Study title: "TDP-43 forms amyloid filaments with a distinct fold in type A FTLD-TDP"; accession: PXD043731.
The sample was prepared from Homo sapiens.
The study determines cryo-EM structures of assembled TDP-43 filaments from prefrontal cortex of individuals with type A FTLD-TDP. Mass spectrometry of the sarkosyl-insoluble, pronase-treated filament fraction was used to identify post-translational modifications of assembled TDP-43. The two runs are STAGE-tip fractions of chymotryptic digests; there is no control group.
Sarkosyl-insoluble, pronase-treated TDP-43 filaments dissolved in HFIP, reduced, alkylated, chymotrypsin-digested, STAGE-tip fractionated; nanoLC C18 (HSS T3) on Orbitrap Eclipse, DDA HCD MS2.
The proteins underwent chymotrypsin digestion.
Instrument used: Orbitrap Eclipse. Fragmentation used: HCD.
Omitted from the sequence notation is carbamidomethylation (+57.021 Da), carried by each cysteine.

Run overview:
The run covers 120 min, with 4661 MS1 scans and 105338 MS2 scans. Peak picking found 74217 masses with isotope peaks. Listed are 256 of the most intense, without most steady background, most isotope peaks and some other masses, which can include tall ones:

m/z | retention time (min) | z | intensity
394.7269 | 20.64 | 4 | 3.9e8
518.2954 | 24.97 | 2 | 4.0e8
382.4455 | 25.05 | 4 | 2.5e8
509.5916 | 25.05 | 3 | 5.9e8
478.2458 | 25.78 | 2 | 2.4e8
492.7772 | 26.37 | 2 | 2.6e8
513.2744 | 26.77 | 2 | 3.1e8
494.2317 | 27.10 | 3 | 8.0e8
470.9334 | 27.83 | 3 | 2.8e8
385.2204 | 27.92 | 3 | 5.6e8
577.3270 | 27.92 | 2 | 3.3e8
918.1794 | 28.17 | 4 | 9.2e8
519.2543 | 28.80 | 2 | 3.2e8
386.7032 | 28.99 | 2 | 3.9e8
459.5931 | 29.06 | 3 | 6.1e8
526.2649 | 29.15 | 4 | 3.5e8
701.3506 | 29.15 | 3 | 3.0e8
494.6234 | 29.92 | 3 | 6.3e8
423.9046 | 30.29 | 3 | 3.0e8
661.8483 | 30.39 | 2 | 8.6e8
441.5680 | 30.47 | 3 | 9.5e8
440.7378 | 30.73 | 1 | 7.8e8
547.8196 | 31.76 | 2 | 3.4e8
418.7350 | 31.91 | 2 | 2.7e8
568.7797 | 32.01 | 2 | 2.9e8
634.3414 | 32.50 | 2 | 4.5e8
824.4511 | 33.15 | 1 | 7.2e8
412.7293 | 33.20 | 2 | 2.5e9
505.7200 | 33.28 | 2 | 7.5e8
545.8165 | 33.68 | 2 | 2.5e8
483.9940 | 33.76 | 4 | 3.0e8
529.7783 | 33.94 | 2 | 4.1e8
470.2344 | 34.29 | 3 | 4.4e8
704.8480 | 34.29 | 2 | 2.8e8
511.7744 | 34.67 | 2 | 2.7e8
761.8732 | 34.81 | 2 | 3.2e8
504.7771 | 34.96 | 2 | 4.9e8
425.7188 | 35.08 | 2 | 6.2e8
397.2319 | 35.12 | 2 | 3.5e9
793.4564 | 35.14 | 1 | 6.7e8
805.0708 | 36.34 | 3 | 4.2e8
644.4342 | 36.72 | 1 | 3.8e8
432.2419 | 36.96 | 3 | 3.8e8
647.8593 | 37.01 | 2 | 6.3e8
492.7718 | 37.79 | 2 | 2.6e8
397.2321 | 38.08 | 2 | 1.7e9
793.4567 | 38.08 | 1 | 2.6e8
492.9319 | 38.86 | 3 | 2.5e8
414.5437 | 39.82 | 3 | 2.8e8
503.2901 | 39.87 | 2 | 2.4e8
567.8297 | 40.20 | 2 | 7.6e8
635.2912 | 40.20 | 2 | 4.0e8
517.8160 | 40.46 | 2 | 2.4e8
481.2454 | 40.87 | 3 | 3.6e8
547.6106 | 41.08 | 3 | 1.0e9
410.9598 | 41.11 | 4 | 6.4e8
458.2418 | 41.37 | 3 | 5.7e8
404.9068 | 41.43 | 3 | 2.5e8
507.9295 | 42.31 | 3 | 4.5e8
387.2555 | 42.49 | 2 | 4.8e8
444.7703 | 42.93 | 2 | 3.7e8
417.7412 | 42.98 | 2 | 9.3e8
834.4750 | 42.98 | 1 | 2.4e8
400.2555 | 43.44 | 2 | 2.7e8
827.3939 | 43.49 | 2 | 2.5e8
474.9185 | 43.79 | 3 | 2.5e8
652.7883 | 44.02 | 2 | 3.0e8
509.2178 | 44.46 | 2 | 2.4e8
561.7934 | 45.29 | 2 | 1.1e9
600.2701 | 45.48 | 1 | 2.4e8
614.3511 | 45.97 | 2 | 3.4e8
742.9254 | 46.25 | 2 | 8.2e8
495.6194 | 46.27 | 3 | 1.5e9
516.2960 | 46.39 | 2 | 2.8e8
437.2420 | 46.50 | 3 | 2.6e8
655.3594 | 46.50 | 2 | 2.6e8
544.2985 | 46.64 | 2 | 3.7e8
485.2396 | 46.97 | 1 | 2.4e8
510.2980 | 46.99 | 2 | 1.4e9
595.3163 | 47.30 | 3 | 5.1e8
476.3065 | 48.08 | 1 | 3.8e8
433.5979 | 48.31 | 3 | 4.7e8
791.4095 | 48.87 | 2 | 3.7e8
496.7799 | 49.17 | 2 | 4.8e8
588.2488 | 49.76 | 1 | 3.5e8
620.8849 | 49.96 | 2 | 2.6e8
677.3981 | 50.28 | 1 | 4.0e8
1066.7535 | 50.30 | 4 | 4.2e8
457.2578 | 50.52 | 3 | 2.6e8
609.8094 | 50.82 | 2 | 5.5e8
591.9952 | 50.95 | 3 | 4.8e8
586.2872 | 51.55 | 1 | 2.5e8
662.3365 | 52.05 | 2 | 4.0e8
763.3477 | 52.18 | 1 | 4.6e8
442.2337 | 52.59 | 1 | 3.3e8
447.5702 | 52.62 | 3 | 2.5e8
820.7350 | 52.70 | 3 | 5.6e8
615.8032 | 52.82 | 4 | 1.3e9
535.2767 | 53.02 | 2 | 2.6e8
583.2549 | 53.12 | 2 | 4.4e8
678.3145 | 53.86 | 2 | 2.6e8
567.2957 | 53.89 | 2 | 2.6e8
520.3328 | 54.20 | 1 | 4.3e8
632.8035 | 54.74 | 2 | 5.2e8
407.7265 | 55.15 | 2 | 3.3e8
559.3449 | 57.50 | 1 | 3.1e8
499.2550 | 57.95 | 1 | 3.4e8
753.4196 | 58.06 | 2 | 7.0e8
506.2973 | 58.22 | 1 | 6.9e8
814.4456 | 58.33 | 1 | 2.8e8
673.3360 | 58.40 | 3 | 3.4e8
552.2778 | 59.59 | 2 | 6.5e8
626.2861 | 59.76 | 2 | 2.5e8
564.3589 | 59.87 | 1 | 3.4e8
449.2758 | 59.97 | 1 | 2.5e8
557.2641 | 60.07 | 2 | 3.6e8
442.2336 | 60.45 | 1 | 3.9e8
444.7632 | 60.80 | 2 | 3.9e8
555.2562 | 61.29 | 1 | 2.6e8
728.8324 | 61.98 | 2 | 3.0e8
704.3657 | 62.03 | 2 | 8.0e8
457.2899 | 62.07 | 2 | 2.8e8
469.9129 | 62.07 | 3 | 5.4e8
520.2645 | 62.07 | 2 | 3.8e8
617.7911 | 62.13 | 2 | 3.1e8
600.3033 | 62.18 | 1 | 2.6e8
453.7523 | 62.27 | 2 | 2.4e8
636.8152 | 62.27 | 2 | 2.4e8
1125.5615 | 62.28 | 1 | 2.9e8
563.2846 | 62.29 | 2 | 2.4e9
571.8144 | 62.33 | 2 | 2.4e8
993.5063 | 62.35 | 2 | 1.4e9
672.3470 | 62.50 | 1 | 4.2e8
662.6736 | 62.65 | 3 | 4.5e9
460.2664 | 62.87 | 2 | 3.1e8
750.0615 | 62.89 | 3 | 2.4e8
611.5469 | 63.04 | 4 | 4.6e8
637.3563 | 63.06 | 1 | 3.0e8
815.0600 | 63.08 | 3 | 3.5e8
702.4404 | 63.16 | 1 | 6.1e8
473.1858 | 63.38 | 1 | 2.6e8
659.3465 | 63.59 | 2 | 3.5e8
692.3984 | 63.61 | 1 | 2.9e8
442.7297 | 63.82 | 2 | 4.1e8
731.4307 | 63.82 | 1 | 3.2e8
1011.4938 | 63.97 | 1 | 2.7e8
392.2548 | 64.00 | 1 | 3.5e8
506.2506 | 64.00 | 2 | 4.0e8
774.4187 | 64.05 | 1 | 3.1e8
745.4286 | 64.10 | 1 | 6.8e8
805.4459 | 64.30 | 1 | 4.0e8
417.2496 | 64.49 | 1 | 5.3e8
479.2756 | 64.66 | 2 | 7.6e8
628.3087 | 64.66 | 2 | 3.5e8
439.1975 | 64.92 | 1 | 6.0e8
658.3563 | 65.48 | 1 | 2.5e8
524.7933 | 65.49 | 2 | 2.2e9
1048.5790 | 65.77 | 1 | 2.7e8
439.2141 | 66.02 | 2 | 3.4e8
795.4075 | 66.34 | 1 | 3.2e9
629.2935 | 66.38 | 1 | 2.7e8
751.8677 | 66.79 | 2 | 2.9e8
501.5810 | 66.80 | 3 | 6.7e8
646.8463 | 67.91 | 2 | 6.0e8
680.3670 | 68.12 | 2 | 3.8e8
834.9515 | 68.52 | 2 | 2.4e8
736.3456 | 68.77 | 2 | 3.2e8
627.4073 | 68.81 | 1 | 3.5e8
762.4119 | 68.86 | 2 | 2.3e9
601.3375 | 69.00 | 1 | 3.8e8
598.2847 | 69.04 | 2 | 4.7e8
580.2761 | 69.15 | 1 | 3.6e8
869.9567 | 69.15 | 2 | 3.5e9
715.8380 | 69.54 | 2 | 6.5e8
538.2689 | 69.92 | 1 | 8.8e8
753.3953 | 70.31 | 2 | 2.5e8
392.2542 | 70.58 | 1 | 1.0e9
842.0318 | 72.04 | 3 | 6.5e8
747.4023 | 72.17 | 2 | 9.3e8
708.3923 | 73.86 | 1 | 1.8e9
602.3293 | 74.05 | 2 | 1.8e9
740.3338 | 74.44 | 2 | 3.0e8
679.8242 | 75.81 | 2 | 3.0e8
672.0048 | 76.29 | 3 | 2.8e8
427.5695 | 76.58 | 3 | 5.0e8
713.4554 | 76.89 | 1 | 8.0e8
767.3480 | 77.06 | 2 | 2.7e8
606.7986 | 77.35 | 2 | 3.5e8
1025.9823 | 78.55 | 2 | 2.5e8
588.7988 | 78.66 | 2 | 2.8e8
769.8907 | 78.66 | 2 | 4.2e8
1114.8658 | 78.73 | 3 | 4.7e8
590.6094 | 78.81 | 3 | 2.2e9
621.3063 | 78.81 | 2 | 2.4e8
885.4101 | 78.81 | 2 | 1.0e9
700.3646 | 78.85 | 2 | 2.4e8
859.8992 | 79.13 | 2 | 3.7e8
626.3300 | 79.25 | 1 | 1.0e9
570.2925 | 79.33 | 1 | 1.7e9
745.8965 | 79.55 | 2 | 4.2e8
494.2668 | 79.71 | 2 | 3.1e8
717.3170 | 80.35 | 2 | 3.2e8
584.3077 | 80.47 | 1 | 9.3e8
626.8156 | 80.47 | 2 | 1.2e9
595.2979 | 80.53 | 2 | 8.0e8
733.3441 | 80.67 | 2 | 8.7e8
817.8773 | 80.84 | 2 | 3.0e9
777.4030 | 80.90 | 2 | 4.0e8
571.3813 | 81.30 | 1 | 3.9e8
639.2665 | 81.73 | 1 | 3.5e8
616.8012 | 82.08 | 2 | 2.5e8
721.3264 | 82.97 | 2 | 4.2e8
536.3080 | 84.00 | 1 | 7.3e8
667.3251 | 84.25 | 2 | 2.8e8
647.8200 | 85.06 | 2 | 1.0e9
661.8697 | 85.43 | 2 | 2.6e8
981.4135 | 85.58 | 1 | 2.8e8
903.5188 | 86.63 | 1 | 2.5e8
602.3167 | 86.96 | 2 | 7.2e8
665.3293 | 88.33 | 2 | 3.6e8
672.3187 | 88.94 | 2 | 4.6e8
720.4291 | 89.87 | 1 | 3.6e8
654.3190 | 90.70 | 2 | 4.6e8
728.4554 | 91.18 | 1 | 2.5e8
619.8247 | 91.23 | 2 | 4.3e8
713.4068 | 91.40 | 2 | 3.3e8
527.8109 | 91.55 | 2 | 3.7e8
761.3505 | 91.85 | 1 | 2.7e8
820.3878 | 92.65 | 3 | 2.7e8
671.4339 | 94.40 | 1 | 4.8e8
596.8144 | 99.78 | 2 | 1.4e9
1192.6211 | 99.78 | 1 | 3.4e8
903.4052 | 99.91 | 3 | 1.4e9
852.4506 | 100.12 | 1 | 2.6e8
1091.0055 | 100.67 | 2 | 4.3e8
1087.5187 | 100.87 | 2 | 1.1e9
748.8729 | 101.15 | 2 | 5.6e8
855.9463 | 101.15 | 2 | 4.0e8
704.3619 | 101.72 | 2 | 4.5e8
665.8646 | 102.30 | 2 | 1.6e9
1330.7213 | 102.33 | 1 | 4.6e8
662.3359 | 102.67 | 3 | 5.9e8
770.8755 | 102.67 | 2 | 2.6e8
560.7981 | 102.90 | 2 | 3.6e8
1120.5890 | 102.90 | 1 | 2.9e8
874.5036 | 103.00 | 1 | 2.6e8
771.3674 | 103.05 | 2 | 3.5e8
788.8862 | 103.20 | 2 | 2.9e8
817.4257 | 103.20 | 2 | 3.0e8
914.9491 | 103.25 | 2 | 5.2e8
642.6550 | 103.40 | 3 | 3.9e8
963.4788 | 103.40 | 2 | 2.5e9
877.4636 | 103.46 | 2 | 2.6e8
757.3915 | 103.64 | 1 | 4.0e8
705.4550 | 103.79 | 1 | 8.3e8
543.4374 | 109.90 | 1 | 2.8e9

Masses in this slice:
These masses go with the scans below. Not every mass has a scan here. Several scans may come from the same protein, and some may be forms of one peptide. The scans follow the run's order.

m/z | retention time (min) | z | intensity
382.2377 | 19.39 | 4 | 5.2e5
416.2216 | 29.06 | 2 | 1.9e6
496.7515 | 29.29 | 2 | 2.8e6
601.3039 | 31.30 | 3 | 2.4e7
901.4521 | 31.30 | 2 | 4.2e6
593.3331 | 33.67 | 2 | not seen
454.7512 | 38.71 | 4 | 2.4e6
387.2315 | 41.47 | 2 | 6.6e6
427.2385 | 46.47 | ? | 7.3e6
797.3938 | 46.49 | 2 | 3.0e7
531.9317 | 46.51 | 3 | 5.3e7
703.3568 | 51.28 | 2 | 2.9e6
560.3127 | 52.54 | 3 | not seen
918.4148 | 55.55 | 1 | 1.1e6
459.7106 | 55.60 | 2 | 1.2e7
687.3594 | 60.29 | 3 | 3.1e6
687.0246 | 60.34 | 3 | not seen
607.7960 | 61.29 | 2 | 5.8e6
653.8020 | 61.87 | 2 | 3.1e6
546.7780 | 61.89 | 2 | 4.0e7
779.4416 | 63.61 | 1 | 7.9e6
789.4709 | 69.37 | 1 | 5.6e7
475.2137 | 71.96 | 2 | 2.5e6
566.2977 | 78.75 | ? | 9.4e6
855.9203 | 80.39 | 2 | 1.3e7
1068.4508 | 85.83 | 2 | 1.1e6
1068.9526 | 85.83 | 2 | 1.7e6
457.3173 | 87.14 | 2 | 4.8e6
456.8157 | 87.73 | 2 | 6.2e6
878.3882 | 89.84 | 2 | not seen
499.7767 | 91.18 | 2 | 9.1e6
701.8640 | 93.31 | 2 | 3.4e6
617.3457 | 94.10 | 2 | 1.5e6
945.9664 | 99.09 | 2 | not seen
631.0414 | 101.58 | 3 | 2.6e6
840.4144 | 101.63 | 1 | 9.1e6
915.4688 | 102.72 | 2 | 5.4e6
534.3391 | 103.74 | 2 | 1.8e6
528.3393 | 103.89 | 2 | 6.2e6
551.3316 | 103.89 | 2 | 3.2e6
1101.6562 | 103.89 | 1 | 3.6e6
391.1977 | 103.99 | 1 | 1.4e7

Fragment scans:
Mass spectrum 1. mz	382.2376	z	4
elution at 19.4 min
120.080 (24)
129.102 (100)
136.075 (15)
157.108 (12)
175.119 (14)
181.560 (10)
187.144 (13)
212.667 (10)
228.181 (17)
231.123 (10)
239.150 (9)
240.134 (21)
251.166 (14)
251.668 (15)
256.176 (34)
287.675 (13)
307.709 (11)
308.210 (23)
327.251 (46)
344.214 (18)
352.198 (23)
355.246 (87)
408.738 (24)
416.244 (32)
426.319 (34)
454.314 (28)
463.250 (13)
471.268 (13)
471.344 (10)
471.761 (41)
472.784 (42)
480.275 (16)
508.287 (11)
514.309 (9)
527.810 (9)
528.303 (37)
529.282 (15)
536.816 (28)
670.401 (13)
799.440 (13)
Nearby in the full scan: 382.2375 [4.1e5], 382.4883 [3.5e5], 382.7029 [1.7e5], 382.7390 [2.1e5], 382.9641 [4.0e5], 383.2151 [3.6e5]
Ion assignments: 344.214 y6++, 408.738 y7++, 472.784 y8++, 536.816 y9++, 256.176 b2, 355.246 b3, 454.314 b4, 514.309 y4-NH3, 670.401 y6-NH3, 799.440 y7-NH3, 527.810 y9-H2O++, 528.303 y9-NH3++, 239.150 b2-NH3, 120.080 b2-NH3++, 228.181 a2, 327.251 a3, 426.319 a4
Possible sequences:
1. RVVVQKEGVRSRL 99%
Source protein: Neural cell adhesion molecule 2 (NCAM2, O15394)

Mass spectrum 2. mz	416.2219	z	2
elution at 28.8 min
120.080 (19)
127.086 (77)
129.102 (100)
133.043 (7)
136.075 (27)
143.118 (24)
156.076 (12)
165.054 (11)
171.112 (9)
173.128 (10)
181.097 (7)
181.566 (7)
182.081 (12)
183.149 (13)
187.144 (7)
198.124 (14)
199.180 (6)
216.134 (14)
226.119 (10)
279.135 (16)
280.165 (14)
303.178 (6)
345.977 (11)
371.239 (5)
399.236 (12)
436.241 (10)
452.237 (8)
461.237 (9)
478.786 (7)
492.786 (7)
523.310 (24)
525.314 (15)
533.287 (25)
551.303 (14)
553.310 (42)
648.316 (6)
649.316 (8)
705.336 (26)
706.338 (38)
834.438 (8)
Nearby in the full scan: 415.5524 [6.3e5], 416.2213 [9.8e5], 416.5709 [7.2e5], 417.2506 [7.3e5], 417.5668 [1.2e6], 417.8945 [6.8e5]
Ion assignments: 182.081 y1, 279.135 y2, 399.236 b3, 553.310 b5, 371.239 a3, 525.314 a5, 136.075 immonium Y
Possible sequences:
1. RIEPGPY 90%
Source protein: E3 ubiquitin-protein ligase HECW2 (HECW2, Q9P2P5)

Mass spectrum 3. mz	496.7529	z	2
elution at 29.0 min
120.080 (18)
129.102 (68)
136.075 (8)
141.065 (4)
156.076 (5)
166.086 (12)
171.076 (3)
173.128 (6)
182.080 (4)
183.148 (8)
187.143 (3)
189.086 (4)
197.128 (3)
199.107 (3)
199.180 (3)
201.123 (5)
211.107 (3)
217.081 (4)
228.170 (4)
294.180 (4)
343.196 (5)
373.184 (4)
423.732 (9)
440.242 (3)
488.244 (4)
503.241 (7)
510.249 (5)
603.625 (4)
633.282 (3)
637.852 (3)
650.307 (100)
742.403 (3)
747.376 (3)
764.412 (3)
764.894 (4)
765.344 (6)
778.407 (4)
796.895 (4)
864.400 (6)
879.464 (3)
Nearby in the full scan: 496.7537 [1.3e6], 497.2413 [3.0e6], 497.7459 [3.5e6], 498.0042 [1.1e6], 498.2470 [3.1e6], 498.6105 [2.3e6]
Ion assignments: 166.086 y1, 650.307 y5, 864.400 y7, 228.170 b2, 343.196 b3, 633.282 y5-NH3, 488.244 parent-NH3++, 120.080 immonium F
Possible sequences:
1. KVDPRACF 99%
Source protein: Hsp90 co-chaperone Cdc37 (CDC37, Q16543)

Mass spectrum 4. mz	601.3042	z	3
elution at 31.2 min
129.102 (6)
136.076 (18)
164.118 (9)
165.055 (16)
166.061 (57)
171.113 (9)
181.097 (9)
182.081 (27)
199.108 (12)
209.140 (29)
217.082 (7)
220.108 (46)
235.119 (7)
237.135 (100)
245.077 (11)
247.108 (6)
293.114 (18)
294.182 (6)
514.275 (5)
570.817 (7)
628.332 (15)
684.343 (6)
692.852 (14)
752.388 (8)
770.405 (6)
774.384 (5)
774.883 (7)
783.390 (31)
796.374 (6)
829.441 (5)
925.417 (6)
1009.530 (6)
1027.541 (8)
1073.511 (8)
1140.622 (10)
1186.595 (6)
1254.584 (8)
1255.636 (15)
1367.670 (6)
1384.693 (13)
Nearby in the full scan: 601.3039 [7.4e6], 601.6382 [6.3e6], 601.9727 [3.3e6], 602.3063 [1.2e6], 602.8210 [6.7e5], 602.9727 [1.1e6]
Ion assignments: 182.081 y1, 796.374 y6, 925.417 y7, 1254.584 y10, 1367.670 y11, 684.343 y11++, 783.390 y13++, 237.135 b2, 293.114 y2-H2O, 774.384 y13-H2O++, 774.883 y13-NH3++, 209.140 a2, 171.113 PT-CO internal, 181.097 PT-H2O internal, 199.108 PT internal, 217.082 DE-CO internal, 235.119 HP internal, 245.077 DE internal, 136.076 immonium Y
Possible sequences:
1. VHPTLSNKEKEIDEY 90%
Source protein: Receptor expression-enhancing protein 2 (REEP2, Q9BRK0)

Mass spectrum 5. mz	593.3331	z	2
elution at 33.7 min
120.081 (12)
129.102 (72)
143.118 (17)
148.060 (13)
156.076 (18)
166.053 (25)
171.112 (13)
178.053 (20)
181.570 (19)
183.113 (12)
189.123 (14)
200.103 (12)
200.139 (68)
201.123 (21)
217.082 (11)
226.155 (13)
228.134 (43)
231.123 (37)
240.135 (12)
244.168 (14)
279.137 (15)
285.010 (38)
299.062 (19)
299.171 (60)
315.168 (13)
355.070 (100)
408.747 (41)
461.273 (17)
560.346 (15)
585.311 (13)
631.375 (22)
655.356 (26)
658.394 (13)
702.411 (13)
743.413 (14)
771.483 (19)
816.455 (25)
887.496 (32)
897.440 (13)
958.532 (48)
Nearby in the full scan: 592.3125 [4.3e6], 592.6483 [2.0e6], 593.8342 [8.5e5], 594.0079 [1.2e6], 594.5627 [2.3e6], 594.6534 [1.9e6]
Ion assignments: 461.273 y5, 560.346 y6, 631.375 y7, 702.411 y8, 816.455 y9, 887.496 y10, 958.532 y11, 228.134 b2, 299.171 b3, 129.102 y1-H2O, 201.123 y2-NH3, 200.139 a2, 315.168 TAAA internal
Possible sequences:
1. NLAANAAVTAAAK 99%
Source protein: Receptor expression-enhancing protein 2 (REEP2, Q9BRK0)

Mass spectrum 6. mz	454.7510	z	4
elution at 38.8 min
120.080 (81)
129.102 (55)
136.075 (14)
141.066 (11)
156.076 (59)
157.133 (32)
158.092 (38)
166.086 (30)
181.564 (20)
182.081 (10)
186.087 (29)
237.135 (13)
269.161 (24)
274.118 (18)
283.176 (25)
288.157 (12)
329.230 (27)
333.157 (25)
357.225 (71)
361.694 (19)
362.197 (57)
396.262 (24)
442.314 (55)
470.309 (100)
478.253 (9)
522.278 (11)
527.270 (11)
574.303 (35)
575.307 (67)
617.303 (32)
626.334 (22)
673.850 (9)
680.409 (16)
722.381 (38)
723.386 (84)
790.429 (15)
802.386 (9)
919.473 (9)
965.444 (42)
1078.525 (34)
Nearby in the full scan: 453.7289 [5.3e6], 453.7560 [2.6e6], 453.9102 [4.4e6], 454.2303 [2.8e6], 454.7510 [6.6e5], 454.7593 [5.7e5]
Ion assignments: 156.076 y1, 269.161 y2, 790.429 y6, 919.473 y7, 617.303 y10++, 673.850 y11++, 357.225 b3, 470.309 b4, 329.230 a3, 442.314 a4, 522.278 HRID internal
Possible sequences:
1. RTVIIGEQEHRIDLH 99%
Source protein: Caytaxin (ATCAY, Q86WG3)

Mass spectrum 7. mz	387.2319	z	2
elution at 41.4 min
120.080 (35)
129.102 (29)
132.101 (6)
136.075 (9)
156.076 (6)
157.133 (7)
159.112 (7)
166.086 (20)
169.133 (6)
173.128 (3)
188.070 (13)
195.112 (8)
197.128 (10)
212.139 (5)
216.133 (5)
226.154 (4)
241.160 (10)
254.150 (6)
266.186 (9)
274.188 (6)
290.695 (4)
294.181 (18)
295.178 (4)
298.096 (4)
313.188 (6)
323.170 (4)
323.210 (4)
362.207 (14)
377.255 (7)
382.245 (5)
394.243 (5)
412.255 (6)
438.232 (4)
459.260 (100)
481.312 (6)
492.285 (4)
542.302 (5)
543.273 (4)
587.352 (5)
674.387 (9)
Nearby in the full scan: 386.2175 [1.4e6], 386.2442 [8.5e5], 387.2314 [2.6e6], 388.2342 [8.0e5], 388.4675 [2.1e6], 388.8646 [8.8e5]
Ion assignments: 166.086 y1, 362.207 y3, 459.260 y4, 587.352 y5, 294.181 y5++, 674.387 y6, 412.255 b4, 394.243 b4-H2O, 492.285 b5-NH3, 159.112 a2, 169.133 PV-CO internal, 195.112 PP internal, 197.128 PV internal, 216.133 SK internal, 226.154 KP internal, 295.178 SKP-H2O internal, 313.188 SKP internal, 323.210 KPP internal, 120.080 immonium F
Possible sequences:
1. VSKPPVF 99%
Source protein: Lipoamide acyltransferase component of branched-chain alpha-keto acid dehydrogenase complex, mitochondrial (DBT, P11182)

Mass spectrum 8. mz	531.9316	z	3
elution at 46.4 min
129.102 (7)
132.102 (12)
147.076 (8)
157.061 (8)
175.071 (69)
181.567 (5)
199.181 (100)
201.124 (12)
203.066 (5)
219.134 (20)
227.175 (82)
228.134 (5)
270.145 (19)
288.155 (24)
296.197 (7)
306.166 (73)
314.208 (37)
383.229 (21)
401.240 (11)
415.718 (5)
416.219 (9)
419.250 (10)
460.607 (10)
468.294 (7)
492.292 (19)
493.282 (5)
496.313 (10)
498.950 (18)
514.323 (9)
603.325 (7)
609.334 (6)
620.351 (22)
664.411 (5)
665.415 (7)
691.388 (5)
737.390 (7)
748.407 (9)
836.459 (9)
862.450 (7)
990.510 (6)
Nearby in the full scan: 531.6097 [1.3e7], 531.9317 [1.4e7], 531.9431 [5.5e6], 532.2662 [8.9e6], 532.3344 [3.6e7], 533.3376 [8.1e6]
Ion assignments: 492.292 y4, 620.351 y5, 691.388 y6, 748.407 y7, 862.450 y8, 990.510 y9, 203.066 b2, 603.325 y5-NH3, 175.071 a2
Possible sequences:
1. SDCKIQNGAQGIRF 99%
Source protein: Heterogeneous nuclear ribonucleoprotein H (HNRNPH1, P31943)

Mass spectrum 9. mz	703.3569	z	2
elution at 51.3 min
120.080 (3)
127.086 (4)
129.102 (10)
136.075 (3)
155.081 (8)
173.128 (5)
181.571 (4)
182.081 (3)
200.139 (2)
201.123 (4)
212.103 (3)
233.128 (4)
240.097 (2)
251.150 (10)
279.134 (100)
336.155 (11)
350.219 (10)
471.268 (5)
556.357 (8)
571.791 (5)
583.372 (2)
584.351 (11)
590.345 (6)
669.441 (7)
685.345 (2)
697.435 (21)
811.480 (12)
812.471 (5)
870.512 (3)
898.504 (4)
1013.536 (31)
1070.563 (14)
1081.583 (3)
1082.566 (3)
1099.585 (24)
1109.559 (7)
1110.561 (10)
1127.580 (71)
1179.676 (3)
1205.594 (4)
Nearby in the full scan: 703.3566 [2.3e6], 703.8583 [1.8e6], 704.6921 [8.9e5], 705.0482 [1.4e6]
Ion assignments: 182.081 y1, 279.134 y2, 336.155 y3, 1205.594 y11, 201.123 b2, 471.268 b4, 584.351 b5, 697.435 b6, 811.480 b7, 898.504 b8, 1013.536 b9, 1070.563 b10, 1127.580 b11, 1109.559 b11-H2O, 1110.561 b11-NH3, 173.128 a2, 556.357 a5, 669.441 a6, 870.512 a8, 1099.585 a11, 127.086 GP-CO internal, 155.081 GP internal, 212.103 GGP internal, 136.075 immonium Y
Possible sequences:
1. TVRNIINSDGGPY 99%
Source protein: Neural cell adhesion molecule 2 (NCAM2, O15394)

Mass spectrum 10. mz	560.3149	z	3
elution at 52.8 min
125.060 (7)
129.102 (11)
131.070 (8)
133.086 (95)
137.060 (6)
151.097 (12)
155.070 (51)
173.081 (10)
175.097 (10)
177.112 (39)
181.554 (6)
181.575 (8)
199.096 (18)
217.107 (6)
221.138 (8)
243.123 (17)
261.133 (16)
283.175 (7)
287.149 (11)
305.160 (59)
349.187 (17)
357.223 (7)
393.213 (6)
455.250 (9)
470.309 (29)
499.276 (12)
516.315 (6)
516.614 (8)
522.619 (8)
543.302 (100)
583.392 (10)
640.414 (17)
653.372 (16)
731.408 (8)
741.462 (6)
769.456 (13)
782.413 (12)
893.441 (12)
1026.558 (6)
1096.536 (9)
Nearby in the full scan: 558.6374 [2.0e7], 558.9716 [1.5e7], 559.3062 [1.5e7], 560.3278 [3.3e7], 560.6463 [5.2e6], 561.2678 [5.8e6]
Against scan 6, the neutral mass is about 137.05 Da lighter. Recurring here: scan 6's b3 and b4. Moved by the same mass: scan 6's y6 to 653.372 (y5 here), y7 to 782.413 (y6 here).
Ion assignments: 516.315 y4, 653.372 y5, 782.413 y6, 1096.536 y9, 357.223 b3, 470.309 b4, 583.392 b5, 640.414 b6, 769.456 b7, 1026.558 b9, 893.441 y7-NH3, 741.462 a7
Possible sequences:
1. RTVIIGEQEHRIDL 99%
Source protein: Caytaxin (ATCAY, Q86WG3)

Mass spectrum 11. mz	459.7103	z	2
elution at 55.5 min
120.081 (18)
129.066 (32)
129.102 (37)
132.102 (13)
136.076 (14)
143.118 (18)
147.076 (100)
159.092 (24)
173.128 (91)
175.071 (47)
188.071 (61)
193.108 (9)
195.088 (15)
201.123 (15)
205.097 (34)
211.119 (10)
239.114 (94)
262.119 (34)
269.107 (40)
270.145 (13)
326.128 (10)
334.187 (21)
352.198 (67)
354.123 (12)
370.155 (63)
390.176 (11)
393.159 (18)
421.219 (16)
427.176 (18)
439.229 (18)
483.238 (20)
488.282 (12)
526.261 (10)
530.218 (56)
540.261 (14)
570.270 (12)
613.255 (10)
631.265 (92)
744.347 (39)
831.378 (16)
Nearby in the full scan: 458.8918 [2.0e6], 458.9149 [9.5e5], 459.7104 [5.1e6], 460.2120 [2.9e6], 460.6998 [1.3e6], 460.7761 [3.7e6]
Ion assignments: 205.097 y1, 262.119 y2, 393.159 y3, 530.218 y4, 631.265 y5, 744.347 y6, 831.378 y7, 175.071 b2, 526.261 b5, 613.255 y5-H2O, 270.145 b3-H2O, 147.076 a2, 326.128 HMG internal, 334.187 ITH-H2O internal, 352.198 ITH internal, 370.155 THM internal, 427.176 THMG internal, 439.229 SITH internal, 483.238 ITHM internal, 159.092 immonium W
Possible sequences:
1. SSITHMGW 99%
Source protein: NADH-ubiquinone oxidoreductase chain 2 (MT-ND2, P03891)

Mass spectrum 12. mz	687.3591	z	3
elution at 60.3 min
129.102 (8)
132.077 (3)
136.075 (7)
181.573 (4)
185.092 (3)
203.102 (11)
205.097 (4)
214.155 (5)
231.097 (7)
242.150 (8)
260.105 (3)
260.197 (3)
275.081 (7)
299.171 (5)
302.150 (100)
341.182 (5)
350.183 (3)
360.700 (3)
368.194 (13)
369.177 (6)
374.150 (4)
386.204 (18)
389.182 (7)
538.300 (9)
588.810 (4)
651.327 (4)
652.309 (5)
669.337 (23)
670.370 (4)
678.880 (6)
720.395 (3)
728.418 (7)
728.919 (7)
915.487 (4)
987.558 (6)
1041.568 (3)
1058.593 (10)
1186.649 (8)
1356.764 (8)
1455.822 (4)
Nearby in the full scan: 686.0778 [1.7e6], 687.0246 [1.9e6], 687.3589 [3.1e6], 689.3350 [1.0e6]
Ion assignments: 260.197 y2, 987.558 y8, 1058.593 y9, 1186.649 y10, 1356.764 y12, 678.880 y12++, 1455.822 y13, 728.418 y13++, 231.097 b2, 1041.568 y9-NH3, 670.370 y12-NH3++, 203.102 a2, 299.171 GIQ internal, 374.150 NCV internal, 728.919 y13++ M+1
Possible sequences:
1. TENCVVGIQANTERINKL selected as M+1 90%
Source protein: Fumarate hydratase, mitochondrial (FH, P07954)

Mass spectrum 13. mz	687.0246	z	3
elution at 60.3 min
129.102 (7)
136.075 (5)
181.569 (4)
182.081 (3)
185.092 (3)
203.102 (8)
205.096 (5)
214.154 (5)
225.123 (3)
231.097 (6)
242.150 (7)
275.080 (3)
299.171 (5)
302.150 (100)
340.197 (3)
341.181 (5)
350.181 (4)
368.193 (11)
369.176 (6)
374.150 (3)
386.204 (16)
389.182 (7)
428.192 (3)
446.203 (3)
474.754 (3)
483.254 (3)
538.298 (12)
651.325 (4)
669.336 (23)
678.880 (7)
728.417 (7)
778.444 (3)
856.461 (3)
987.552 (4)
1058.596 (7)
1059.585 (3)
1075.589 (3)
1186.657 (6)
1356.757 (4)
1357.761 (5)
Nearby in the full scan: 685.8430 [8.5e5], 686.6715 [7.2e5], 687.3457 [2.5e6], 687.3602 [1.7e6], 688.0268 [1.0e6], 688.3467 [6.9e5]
Ion assignments: 987.552 y8, 1058.596 y9, 1186.657 y10, 1356.757 y12, 678.880 y12++, 728.417 y13++, 231.097 b2, 203.102 a2, 1357.761 y12 M+1
Possible sequences:
1. TENCVVGIQANTERINKL 90%
Source protein: Fumarate hydratase, mitochondrial (FH, P07954)

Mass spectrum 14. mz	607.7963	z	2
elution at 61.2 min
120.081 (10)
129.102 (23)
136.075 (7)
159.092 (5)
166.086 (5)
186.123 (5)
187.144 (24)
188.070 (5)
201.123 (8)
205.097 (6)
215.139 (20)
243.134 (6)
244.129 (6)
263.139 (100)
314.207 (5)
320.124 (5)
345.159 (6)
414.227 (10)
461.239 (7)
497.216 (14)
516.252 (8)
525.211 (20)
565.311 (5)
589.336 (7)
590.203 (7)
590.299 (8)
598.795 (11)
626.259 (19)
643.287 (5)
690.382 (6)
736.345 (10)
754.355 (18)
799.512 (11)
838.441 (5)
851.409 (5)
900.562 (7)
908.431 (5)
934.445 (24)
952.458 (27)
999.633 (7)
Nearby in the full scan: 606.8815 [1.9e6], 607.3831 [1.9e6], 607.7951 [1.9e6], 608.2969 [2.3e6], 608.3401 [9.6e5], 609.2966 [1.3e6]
Ion assignments: 166.086 y1, 263.139 y2, 461.239 y4, 589.336 y5, 690.382 y6, 414.227 y7++, 525.211 b4, 626.259 b5, 754.355 b6, 851.409 b7, 952.458 b8, 736.345 b6-H2O, 934.445 b8-H2O, 516.252 b9-H2O++, 497.216 a4, 598.795 parent-H2O++, 120.081 immonium F
Possible sequences:
1. [-17.0265]-QFEHTKPTPF 99%
Source protein: NADH-ubiquinone oxidoreductase chain 2 (MT-ND2, P03891)

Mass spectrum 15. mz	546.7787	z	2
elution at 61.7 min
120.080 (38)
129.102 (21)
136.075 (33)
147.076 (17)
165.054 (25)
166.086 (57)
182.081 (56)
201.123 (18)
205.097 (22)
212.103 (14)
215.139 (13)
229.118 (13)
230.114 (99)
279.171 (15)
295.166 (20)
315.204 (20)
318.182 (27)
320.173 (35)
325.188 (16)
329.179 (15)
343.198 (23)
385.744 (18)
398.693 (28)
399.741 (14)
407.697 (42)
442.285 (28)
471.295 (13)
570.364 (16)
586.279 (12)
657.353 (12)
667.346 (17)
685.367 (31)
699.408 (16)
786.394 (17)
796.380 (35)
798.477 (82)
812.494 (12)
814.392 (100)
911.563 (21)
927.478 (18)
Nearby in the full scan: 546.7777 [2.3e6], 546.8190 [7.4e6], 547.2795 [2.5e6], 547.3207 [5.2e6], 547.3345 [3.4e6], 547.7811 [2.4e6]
Ion assignments: 166.086 y1, 279.171 y2, 586.279 b4, 814.392 b6, 407.697 b6++, 927.478 b7, 667.346 b5-H2O, 796.380 b6-H2O, 398.693 b6-H2O++, 786.394 a6, 120.080 immonium F, 136.075 immonium Y
Possible sequences:
1. EHRYVELF 90%
Source protein: Heterogeneous nuclear ribonucleoprotein H (HNRNPH1, P31943)

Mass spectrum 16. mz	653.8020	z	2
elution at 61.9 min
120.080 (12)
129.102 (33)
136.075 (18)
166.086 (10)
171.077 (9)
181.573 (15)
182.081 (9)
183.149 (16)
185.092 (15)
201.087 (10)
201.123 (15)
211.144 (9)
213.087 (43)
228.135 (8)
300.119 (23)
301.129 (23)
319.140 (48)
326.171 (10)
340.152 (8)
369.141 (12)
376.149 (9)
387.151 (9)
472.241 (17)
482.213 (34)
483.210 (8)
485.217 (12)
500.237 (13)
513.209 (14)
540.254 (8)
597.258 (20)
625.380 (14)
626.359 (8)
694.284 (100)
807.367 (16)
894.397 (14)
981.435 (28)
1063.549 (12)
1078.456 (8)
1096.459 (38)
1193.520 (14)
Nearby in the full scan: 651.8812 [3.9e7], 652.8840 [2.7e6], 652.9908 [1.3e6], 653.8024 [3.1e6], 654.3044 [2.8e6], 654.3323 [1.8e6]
Ion assignments: 182.081 y1, 319.140 y2, 694.284 y5, 807.367 y6, 894.397 y7, 981.435 y8, 1096.459 y9, 1193.520 y10, 597.258 y10++, 211.144 b2, 326.171 b3, 500.237 b5, 301.129 y2-H2O, 482.213 y8-H2O++, 1078.456 y9-H2O, 183.149 a2, 472.241 a5, 185.092 PD-CO internal, 201.123 SL internal, 213.087 PD internal, 300.119 PDS internal, 376.149 PDY internal, 387.151 PDSS internal, 513.209 PDYH internal, 136.075 immonium Y
Possible sequences:
1. LPDSSLPDYHY 99%
Source protein: Caytaxin (ATCAY, Q86WG3)

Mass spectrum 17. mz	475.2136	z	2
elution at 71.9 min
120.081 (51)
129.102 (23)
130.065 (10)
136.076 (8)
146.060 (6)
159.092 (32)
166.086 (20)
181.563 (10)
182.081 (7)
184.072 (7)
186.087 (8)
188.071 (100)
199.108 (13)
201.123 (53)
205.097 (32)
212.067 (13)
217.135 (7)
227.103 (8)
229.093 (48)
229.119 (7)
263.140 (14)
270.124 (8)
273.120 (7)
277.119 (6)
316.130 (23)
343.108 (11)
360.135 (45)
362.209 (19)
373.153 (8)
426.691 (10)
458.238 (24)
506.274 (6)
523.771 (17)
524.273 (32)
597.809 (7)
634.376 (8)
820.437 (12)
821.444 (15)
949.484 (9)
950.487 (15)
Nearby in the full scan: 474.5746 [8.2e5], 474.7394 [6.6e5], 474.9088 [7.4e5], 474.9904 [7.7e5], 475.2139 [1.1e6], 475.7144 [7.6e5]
Ion assignments: 205.097 y1, 229.093 b2, 360.135 b3, 316.130 y2-NH3, 373.153 y3-NH3, 212.067 b2-NH3, 343.108 b3-NH3, 273.120 SGQ internal, 159.092 immonium W
Possible sequences:
1. NNMLSGQW 55%
2. another sequence or form 45%
Source protein: NADH-ubiquinone oxidoreductase chain 2 (MT-ND2, P03891), if the peptide is right

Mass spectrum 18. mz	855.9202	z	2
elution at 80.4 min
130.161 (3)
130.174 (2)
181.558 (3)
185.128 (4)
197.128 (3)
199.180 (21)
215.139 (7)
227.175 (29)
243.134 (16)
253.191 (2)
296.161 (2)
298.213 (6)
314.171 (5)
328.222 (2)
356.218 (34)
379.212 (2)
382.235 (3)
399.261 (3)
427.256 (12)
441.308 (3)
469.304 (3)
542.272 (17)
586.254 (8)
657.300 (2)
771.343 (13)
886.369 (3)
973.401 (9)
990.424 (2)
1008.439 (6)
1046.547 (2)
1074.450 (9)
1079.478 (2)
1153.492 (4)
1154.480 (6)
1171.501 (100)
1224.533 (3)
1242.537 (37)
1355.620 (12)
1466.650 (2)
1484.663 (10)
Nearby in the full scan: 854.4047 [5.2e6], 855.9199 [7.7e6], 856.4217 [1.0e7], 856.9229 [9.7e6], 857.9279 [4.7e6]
Ion assignments: 542.272 y4, 657.300 y5, 771.343 y6, 886.369 y7, 973.401 y8, 1074.450 y9, 1171.501 y10, 586.254 y10++, 1242.537 y11, 1355.620 y12, 1484.663 y13, 227.175 b2, 356.218 b3, 469.304 b4, 1153.492 y10-H2O, 1154.480 y10-NH3, 1224.533 y11-H2O, 1466.650 y13-H2O, 199.180 a2, 328.222 a3, 441.308 a4, 185.128 IA internal, 215.139 LE-CO internal, 243.134 LE internal, 296.161 EIA-H2O internal, 314.171 EIA internal, 427.256 LEIA internal
Possible sequences:
1. ILEIAPTSDNDFGRY 99%
Source protein: Neural cell adhesion molecule 2 (NCAM2, O15394)

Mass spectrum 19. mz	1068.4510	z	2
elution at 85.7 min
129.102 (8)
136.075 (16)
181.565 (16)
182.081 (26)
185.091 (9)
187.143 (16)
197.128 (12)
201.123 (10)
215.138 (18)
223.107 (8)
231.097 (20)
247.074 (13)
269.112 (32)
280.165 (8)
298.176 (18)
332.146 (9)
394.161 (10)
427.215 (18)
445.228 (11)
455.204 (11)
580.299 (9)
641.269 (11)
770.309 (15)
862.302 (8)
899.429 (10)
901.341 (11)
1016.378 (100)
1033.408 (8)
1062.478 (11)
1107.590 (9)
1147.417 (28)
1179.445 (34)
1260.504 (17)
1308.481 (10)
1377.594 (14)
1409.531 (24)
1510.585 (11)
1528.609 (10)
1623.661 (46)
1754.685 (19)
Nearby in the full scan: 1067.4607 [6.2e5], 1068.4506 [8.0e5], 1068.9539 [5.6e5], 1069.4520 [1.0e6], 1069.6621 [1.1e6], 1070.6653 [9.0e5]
Ion assignments: 182.081 y1, 269.112 y2, 1528.609 y13, 215.138 b2, 445.228 b4, 899.429 b8, 1062.478 b9, 1377.594 b12, 1623.661 b14, 1754.685 b15, 1510.585 y13-H2O, 197.128 b2-H2O, 298.176 b3-H2O, 427.215 b4-H2O, 187.143 a2, 201.123 IS internal, 231.097 TE internal, 247.074 MD internal, 332.146 TTE internal, 394.161 TEY internal, 455.204 YPGH internal, 641.269 PGHYGE internal, 136.075 immonium Y
Possible sequences:
1. LTTEYPGHYGEEMDMISY 99%
Source protein: Dermatopontin (DPT, Q07507)

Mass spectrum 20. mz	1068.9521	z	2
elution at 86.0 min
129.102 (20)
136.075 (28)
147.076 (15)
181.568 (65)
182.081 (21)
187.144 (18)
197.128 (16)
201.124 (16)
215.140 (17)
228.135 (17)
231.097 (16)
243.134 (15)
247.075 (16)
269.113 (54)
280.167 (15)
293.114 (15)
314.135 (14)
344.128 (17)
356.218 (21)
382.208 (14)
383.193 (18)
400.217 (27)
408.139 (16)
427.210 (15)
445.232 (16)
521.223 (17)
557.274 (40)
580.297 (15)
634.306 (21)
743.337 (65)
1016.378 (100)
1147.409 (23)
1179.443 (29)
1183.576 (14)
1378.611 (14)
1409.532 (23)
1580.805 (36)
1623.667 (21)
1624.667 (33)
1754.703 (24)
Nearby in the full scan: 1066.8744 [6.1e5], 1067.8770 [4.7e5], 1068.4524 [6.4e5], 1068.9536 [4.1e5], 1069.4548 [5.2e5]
Ion assignments: 182.081 y1, 269.113 y2, 215.140 b2, 445.232 b4, 1623.667 b14, 1754.703 b15, 197.128 b2-H2O, 187.144 a2, 136.075 immonium Y, 1624.667 b14 M+1
Possible sequences:
1. LTTEYPGHYGEEMDMISY selected as M+1 90%
Source protein: Dermatopontin (DPT, Q07507)

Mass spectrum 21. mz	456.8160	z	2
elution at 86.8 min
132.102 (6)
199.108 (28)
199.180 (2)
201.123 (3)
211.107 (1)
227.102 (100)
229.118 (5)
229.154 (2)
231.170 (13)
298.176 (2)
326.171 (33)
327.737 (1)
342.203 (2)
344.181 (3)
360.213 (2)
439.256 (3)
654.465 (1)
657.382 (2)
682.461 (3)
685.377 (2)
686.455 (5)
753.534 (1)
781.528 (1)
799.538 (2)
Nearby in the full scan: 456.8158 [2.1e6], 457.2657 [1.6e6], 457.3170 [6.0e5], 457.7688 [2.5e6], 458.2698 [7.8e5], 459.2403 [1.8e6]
Ion assignments: 132.102 y1, 231.170 y2, 686.455 y6, 799.538 y7, 682.461 b6, 781.528 b7, 199.180 a2, 654.465 a6, 753.534 a7
Possible sequences:
1. ILVRLSVL 45%
2. IISRLVVL 30%
3. LLSVLRVI 10%
4. another sequence or form 15%

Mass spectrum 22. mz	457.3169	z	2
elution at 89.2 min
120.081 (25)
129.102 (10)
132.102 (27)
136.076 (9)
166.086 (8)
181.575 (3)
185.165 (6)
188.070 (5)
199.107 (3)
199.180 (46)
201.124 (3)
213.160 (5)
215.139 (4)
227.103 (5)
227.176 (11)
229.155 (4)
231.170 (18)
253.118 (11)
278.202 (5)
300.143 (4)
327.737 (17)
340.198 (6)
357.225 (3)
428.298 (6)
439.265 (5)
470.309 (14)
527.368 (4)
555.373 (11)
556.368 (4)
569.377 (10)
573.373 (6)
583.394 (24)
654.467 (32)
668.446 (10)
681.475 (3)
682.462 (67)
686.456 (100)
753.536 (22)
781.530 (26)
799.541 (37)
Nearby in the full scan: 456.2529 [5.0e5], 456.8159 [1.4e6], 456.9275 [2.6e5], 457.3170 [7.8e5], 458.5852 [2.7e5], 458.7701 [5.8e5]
Ion assignments: 132.102 y1, 231.170 y2, 686.456 y6, 799.541 y7, 227.176 b2, 470.309 b4, 583.394 b5, 682.462 b6, 781.530 b7, 213.160 y2-H2O, 668.446 y6-H2O, 199.180 a2, 654.467 a6, 753.536 a7, 201.124 IS internal, 357.225 ISR internal
Possible sequences:
1. IISRLVVL selected as M+1 90%
2. LLSRLVVL selected as M+1 5%
Source protein: Receptor expression-enhancing protein 2 (REEP2, Q9BRK0) (or a close relative)

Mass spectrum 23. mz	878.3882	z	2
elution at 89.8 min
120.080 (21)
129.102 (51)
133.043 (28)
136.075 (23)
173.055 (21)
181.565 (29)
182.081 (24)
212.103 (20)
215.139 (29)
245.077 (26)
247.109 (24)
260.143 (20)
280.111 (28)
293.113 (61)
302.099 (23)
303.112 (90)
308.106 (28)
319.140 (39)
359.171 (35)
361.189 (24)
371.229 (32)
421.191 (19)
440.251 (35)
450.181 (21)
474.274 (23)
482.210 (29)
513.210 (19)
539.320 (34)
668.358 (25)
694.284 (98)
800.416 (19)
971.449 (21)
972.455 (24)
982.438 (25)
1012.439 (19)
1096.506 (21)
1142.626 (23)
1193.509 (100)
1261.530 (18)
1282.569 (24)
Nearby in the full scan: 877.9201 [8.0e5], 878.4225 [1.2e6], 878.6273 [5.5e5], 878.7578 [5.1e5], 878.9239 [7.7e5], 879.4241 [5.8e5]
Compared with scan 16, this peptide measures about 449.17 Da heavier. Recurring here: scan 16's y1, y2, y5 and y10.
Ion assignments: 182.081 y1, 319.140 y2, 694.284 y5, 1193.509 y10, 303.112 b3, 450.181 b4, 421.191 CFL internal, 513.210 PDYH internal, 120.080 immonium F, 133.043 immonium C(cam), 136.075 immonium Y
Possible sequences:
1. AACFLPDSSLPDYHY 99%
Source protein: Caytaxin (ATCAY, Q86WG3)

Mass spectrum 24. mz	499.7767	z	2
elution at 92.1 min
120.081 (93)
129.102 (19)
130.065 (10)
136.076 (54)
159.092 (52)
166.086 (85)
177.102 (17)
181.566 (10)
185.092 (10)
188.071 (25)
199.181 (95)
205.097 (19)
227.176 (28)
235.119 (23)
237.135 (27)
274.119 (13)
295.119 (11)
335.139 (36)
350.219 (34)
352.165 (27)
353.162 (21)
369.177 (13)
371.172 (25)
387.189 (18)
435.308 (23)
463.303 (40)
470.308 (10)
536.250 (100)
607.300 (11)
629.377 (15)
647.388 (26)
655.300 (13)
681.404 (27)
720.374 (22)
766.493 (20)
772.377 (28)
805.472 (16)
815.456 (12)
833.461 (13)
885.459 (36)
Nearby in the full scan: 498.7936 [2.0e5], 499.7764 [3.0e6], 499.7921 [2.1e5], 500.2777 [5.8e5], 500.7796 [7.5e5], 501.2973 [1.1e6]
Ion assignments: 166.086 y1, 352.165 y2, 536.250 y4, 772.377 y6, 885.459 y7, 227.176 b2, 463.303 b4, 647.388 b6, 833.461 b7, 655.300 y5-H2O, 629.377 b6-H2O, 815.456 b7-H2O, 199.181 a2, 435.308 a4, 805.472 a7, 185.092 PS internal, 235.119 HP internal, 237.135 VH internal, 274.119 SW internal, 350.219 IVH internal, 353.162 PSW-H2O internal, 371.172 PSW internal, 120.081 immonium F, 159.092 immonium W
Possible sequences:
1. IIVHPSWF 99%
Source protein: Caytaxin (ATCAY, Q86WG3) (or a close relative)

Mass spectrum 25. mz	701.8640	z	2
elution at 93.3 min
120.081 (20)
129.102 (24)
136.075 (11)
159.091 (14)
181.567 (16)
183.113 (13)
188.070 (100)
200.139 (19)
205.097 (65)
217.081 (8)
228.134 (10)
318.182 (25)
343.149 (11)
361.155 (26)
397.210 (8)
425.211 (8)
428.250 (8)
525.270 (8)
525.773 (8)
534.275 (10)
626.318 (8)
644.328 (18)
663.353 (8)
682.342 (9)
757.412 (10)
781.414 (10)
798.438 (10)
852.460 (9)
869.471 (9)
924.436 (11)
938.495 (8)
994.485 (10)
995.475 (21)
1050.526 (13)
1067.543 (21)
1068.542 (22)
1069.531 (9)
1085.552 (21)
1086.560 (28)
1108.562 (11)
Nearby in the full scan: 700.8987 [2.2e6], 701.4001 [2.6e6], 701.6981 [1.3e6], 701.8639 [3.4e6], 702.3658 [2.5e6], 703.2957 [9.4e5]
Ion assignments: 205.097 y1, 318.182 y2, 228.134 b2, 798.438 b7, 869.471 b8, 1085.552 b10, 682.342 b6-NH3, 781.414 b7-NH3, 938.495 b9-H2O, 1067.543 b10-H2O, 534.275 b10-H2O++, 200.139 a2, 428.250 KEVA internal, 159.091 immonium W, 1068.542 b10-H2O M+1, 1086.560 b10 M+1
Possible sequences:
1. QVDVKEVASEIW 90%
Source protein: Neural cell adhesion molecule 2 (NCAM2, O15394)

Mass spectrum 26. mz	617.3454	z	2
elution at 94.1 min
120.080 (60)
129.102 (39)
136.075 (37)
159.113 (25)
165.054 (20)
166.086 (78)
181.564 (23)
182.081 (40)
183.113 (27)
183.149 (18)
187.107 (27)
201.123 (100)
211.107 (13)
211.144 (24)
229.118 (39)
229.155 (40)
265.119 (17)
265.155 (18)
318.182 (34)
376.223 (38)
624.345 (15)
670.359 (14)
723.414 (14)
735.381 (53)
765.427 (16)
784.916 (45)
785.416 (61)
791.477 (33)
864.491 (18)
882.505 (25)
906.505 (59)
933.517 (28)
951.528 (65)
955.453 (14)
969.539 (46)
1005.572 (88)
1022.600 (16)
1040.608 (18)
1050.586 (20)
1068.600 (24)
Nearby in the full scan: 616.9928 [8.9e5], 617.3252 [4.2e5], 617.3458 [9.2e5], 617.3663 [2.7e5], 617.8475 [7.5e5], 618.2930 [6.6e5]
Ion assignments: 166.086 y1, 265.155 y2, 791.477 y7, 906.505 y8, 1005.572 y9, 229.118 b2, 882.505 b8, 969.539 b9, 1068.600 b10, 211.107 b2-H2O, 765.427 b7-H2O, 864.491 b8-H2O, 951.528 b9-H2O, 1050.586 b10-H2O, 201.123 a2, 1040.608 a10, 159.113 VS-CO internal, 187.107 VS internal, 120.080 immonium F
Possible sequences:
1. EVVDARLVSVF 99%
Source protein: E3 ubiquitin-protein ligase HECW2 (HECW2, Q9P2P5)

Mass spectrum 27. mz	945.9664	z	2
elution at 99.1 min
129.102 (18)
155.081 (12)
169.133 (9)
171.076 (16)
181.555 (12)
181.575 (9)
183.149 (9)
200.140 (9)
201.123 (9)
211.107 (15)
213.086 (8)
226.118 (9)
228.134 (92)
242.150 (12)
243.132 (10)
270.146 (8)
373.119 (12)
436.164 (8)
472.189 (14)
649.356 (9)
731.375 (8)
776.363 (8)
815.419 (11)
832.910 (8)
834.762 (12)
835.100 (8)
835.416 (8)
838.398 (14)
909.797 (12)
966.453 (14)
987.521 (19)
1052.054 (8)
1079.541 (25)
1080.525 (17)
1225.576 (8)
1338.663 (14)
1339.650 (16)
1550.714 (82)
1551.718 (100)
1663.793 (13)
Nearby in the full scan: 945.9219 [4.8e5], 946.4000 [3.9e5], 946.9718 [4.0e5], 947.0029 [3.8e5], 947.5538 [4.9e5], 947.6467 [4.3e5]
Ion assignments: 838.398 y6, 966.453 y7, 1079.541 y8, 1550.714 y12, 1663.793 y13, 228.134 b2, 211.107 b2-NH3, 200.140 a2, 373.119 PDC internal, 472.189 PDCV internal, 1551.718 y12 M+1
Possible sequences:
1. VQIPDCVLQYEEERL 90%
Source protein: Caytaxin (ATCAY, Q86WG3)

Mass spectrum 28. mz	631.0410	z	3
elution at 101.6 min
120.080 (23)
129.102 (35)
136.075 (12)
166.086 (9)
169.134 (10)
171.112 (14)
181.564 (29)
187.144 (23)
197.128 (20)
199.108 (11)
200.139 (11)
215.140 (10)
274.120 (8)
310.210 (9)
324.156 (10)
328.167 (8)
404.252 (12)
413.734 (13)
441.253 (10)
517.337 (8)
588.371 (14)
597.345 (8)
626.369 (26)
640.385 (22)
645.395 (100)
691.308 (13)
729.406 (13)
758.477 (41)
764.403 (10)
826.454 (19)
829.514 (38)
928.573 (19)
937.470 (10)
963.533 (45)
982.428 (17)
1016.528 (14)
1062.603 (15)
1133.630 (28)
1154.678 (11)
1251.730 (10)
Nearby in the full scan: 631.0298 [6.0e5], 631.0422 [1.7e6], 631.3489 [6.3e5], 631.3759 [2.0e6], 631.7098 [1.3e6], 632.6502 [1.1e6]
Ion assignments: 404.252 y4, 517.337 y5, 588.371 y6, 645.395 y7, 758.477 y8, 829.514 y9, 1154.678 y12, 1251.730 y13, 626.369 y13++, 200.139 b2, 640.385 b6, 963.533 b9, 1062.603 b10, 1133.630 b11, 129.102 y1-H2O, 169.134 PV-CO internal, 171.112 VA internal, 197.128 PV internal, 310.210 PVI internal, 324.156 PPE internal, 441.253 PVIM internal
Possible sequences:
1. AKPVIMPPEVAIGALGSIK 99%
Source protein: Lipoamide acyltransferase component of branched-chain alpha-keto acid dehydrogenase complex, mitochondrial (DBT, P11182)

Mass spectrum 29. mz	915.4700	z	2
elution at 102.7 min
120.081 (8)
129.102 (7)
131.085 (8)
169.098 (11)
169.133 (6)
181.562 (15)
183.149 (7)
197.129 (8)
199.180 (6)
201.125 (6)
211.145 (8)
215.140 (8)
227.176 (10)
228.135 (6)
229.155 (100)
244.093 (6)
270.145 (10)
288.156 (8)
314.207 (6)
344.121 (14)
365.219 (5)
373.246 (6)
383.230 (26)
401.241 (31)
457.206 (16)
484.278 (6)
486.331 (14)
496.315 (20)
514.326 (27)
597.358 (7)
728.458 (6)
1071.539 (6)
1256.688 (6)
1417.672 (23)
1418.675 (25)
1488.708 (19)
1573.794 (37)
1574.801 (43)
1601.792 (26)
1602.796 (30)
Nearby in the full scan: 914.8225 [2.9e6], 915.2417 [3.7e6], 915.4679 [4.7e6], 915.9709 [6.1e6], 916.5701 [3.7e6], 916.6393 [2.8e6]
Ion assignments: 229.155 y2, 1417.672 b12, 1488.708 b13, 1601.792 b14, 211.145 y2-H2O, 1573.794 a14, 1418.675 b12 M+1, 1574.801 a14 M+1, 1602.796 b14 M+1
Possible sequences:
1. SMQDLTLIRDEDALPL 60%
2. another sequence or form 40%
Source protein: Receptor expression-enhancing protein 2 (REEP2, Q9BRK0), if the peptide is right

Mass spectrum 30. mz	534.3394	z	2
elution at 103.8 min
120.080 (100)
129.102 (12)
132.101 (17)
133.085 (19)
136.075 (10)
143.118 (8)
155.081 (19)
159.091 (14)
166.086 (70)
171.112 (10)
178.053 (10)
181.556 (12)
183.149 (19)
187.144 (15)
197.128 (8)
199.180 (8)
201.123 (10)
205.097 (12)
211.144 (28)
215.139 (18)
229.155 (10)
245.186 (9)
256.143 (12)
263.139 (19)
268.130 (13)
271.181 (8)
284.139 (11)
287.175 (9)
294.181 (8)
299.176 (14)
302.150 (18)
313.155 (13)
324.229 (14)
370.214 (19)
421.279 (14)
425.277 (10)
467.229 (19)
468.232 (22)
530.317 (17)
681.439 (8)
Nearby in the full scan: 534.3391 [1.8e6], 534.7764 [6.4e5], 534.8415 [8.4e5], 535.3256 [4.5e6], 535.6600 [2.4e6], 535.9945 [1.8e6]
Ion assignments: 132.101 y1, 245.186 y2, 530.317 y5, 215.139 b2, 425.277 b4, 197.128 b2-H2O, 294.181 b3-H2O, 187.144 a2
Possible sequences:
1. LTPLIPSTLL 90%
Source protein: NADH-ubiquinone oxidoreductase chain 2 (MT-ND2, P03891)

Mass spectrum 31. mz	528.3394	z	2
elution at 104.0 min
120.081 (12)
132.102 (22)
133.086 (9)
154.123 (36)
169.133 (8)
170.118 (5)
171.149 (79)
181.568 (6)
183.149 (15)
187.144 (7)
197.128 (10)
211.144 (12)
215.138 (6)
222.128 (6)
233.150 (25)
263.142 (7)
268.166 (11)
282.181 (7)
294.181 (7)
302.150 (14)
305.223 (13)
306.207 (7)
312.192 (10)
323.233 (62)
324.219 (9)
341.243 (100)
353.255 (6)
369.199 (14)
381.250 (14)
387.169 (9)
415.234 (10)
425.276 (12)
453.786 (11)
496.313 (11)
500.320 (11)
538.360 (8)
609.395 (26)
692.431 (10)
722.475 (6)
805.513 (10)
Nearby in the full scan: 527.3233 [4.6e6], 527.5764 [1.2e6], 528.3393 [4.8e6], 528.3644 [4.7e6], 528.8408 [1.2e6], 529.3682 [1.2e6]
Ion assignments: 132.102 y1, 233.150 y2, 211.144 b2, 312.192 b3, 425.276 b4, 538.360 b5, 609.395 b6, 722.475 b7, 215.138 y2-H2O, 294.181 b3-H2O, 805.513 b8-H2O, 183.149 a2, 496.313 PTLIA internal
Possible sequences:
1. LPTLIALTTL 99%
Source protein: NADH-ubiquinone oxidoreductase chain 2 (MT-ND2, P03891)

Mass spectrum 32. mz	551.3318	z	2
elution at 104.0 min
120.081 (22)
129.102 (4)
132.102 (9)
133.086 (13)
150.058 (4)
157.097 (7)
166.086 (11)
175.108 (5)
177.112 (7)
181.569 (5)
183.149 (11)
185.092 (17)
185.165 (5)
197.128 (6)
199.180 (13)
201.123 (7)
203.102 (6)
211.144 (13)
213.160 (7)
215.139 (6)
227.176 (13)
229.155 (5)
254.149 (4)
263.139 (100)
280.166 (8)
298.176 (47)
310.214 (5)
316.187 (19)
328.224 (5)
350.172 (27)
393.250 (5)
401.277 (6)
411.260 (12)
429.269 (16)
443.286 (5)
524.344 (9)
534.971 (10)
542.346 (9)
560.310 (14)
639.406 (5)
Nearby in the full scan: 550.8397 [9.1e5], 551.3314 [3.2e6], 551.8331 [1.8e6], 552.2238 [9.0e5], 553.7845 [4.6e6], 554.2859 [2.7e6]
Ion assignments: 166.086 y1, 263.139 y2, 350.172 y3, 560.310 y5, 203.102 b2, 316.187 b3, 429.269 b4, 639.406 b6, 185.092 b2-H2O, 298.176 b3-H2O, 411.260 b4-H2O, 524.344 b5-H2O, 175.108 a2, 401.277 a4, 183.149 LP-CO internal, 197.128 TL-H2O internal, 199.180 LL-CO internal, 201.123 IS internal, 211.144 LP internal, 215.139 TL internal, 227.176 LL internal, 310.214 TLL-H2O internal, 328.224 TLL internal, 120.081 immonium F
Possible sequences:
1. TTLLLPISPF 99%
Source protein: NADH-ubiquinone oxidoreductase chain 2 (MT-ND2, P03891)

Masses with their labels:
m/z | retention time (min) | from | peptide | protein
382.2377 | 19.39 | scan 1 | RVVVQKEGVRSRL | NCAM2
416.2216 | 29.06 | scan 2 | RIEPGPY | HECW2
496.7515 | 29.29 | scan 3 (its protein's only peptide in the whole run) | KVDPRACF | CDC37 (rests on one peptide)
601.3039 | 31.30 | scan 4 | VHPTLSNKEKEIDEY | REEP2
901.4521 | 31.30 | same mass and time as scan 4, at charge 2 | VHPTLSNKEKEIDEY | REEP2
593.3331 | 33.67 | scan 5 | NLAANAAVTAAAK | REEP2
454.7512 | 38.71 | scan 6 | RTVIIGEQEHRIDLH | ATCAY
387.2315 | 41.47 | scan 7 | VSKPPVF | DBT
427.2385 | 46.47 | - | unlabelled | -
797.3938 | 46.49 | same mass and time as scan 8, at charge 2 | SDCKIQNGAQGIRF | HNRNPH1
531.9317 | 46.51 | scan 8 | SDCKIQNGAQGIRF | HNRNPH1
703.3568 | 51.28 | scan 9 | TVRNIINSDGGPY | NCAM2
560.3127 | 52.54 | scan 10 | RTVIIGEQEHRIDL | ATCAY
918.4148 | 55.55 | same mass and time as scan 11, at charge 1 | SSITHMGW | MT-ND2
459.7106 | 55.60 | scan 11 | SSITHMGW | MT-ND2
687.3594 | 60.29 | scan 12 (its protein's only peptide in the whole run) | TENCVVGIQANTERINKL selected as M+1 | FH (rests on one peptide)
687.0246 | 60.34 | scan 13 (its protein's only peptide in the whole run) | TENCVVGIQANTERINKL | FH (rests on one peptide)
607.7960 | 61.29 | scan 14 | [-17.0265]-QFEHTKPTPF | MT-ND2
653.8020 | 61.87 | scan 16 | LPDSSLPDYHY | ATCAY
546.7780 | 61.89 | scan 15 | EHRYVELF | HNRNPH1
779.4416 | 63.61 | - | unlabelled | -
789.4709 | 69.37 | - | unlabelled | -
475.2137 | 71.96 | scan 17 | NNMLSGQW (uncertain) | MT-ND2, if the peptide is right
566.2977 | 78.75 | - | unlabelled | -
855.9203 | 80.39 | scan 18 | ILEIAPTSDNDFGRY | NCAM2
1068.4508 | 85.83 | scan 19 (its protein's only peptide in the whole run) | LTTEYPGHYGEEMDMISY | DPT (rests on one peptide)
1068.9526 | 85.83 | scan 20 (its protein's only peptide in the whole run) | LTTEYPGHYGEEMDMISY selected as M+1 | DPT (rests on one peptide)
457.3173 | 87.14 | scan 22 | IISRLVVL selected as M+1 | REEP2 (or a close relative)
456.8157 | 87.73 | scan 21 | ILVRLSVL (only a guess) | -
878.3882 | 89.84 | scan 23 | AACFLPDSSLPDYHY | ATCAY
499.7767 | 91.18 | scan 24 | IIVHPSWF | ATCAY (or a close relative)
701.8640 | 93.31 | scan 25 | QVDVKEVASEIW | NCAM2
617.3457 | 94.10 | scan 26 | EVVDARLVSVF | HECW2
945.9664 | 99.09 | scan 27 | VQIPDCVLQYEEERL | ATCAY
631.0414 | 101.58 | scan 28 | AKPVIMPPEVAIGALGSIK | DBT
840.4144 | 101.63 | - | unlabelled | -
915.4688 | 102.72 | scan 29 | SMQDLTLIRDEDALPL (uncertain) | REEP2, if the peptide is right
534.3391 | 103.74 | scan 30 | LTPLIPSTLL | MT-ND2
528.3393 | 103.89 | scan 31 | LPTLIALTTL | MT-ND2
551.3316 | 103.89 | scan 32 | TTLLLPISPF | MT-ND2
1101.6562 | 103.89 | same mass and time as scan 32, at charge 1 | TTLLLPISPF | MT-ND2
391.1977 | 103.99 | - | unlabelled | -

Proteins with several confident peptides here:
- Scans 1, 9, 18 and 25: 4 peptides of Neural cell adhesion molecule 2 (NCAM2, O15394). These scans cover residues 66-78, 267-279, 459-473 and 531-542 of its 837 residues.
- Scans 2 and 26: 2 peptides of E3 ubiquitin-protein ligase HECW2 (HECW2, Q9P2P5). These scans cover residues 124-130 and 1431-1441 of its 1572 residues.
- Scans 4, 5 and 22: 3 peptides of Receptor expression-enhancing protein 2 (REEP2, Q9BRK0). These scans cover residues 5-12, 92-106 and 127-139 of its 252 residues. 1 of the peptides could also come from a close relative. Scan 29 may belong here too.
- Scans 6, 10, 16, 23, 24 and 27: 6 peptides of Caytaxin (ATCAY, Q86WG3). These scans cover residues 155-169, 195-209, 269-276 and 314-328 of its 371 residues. 1 of the peptides could also come from a close relative.
- Scans 7 and 28: 2 peptides of Lipoamide acyltransferase component of branched-chain alpha-keto acid dehydrogenase complex, mitochondrial (DBT, P11182). These scans cover residues 241-247 and 409-427 of its 482 residues.
- Scans 8 and 15: 2 peptides of Heterogeneous nuclear ribonucleoprotein H (HNRNPH1, P31943). These scans cover residues 32-45 and 373-380 of its 449 residues.
- Scans 11, 14, 30, 31 and 32: 5 peptides of NADH-ubiquinone oxidoreductase chain 2 (MT-ND2, P03891). These scans cover residues 182-189, 240-249 and 316-342 of its 347 residues. Scan 17 may belong here too.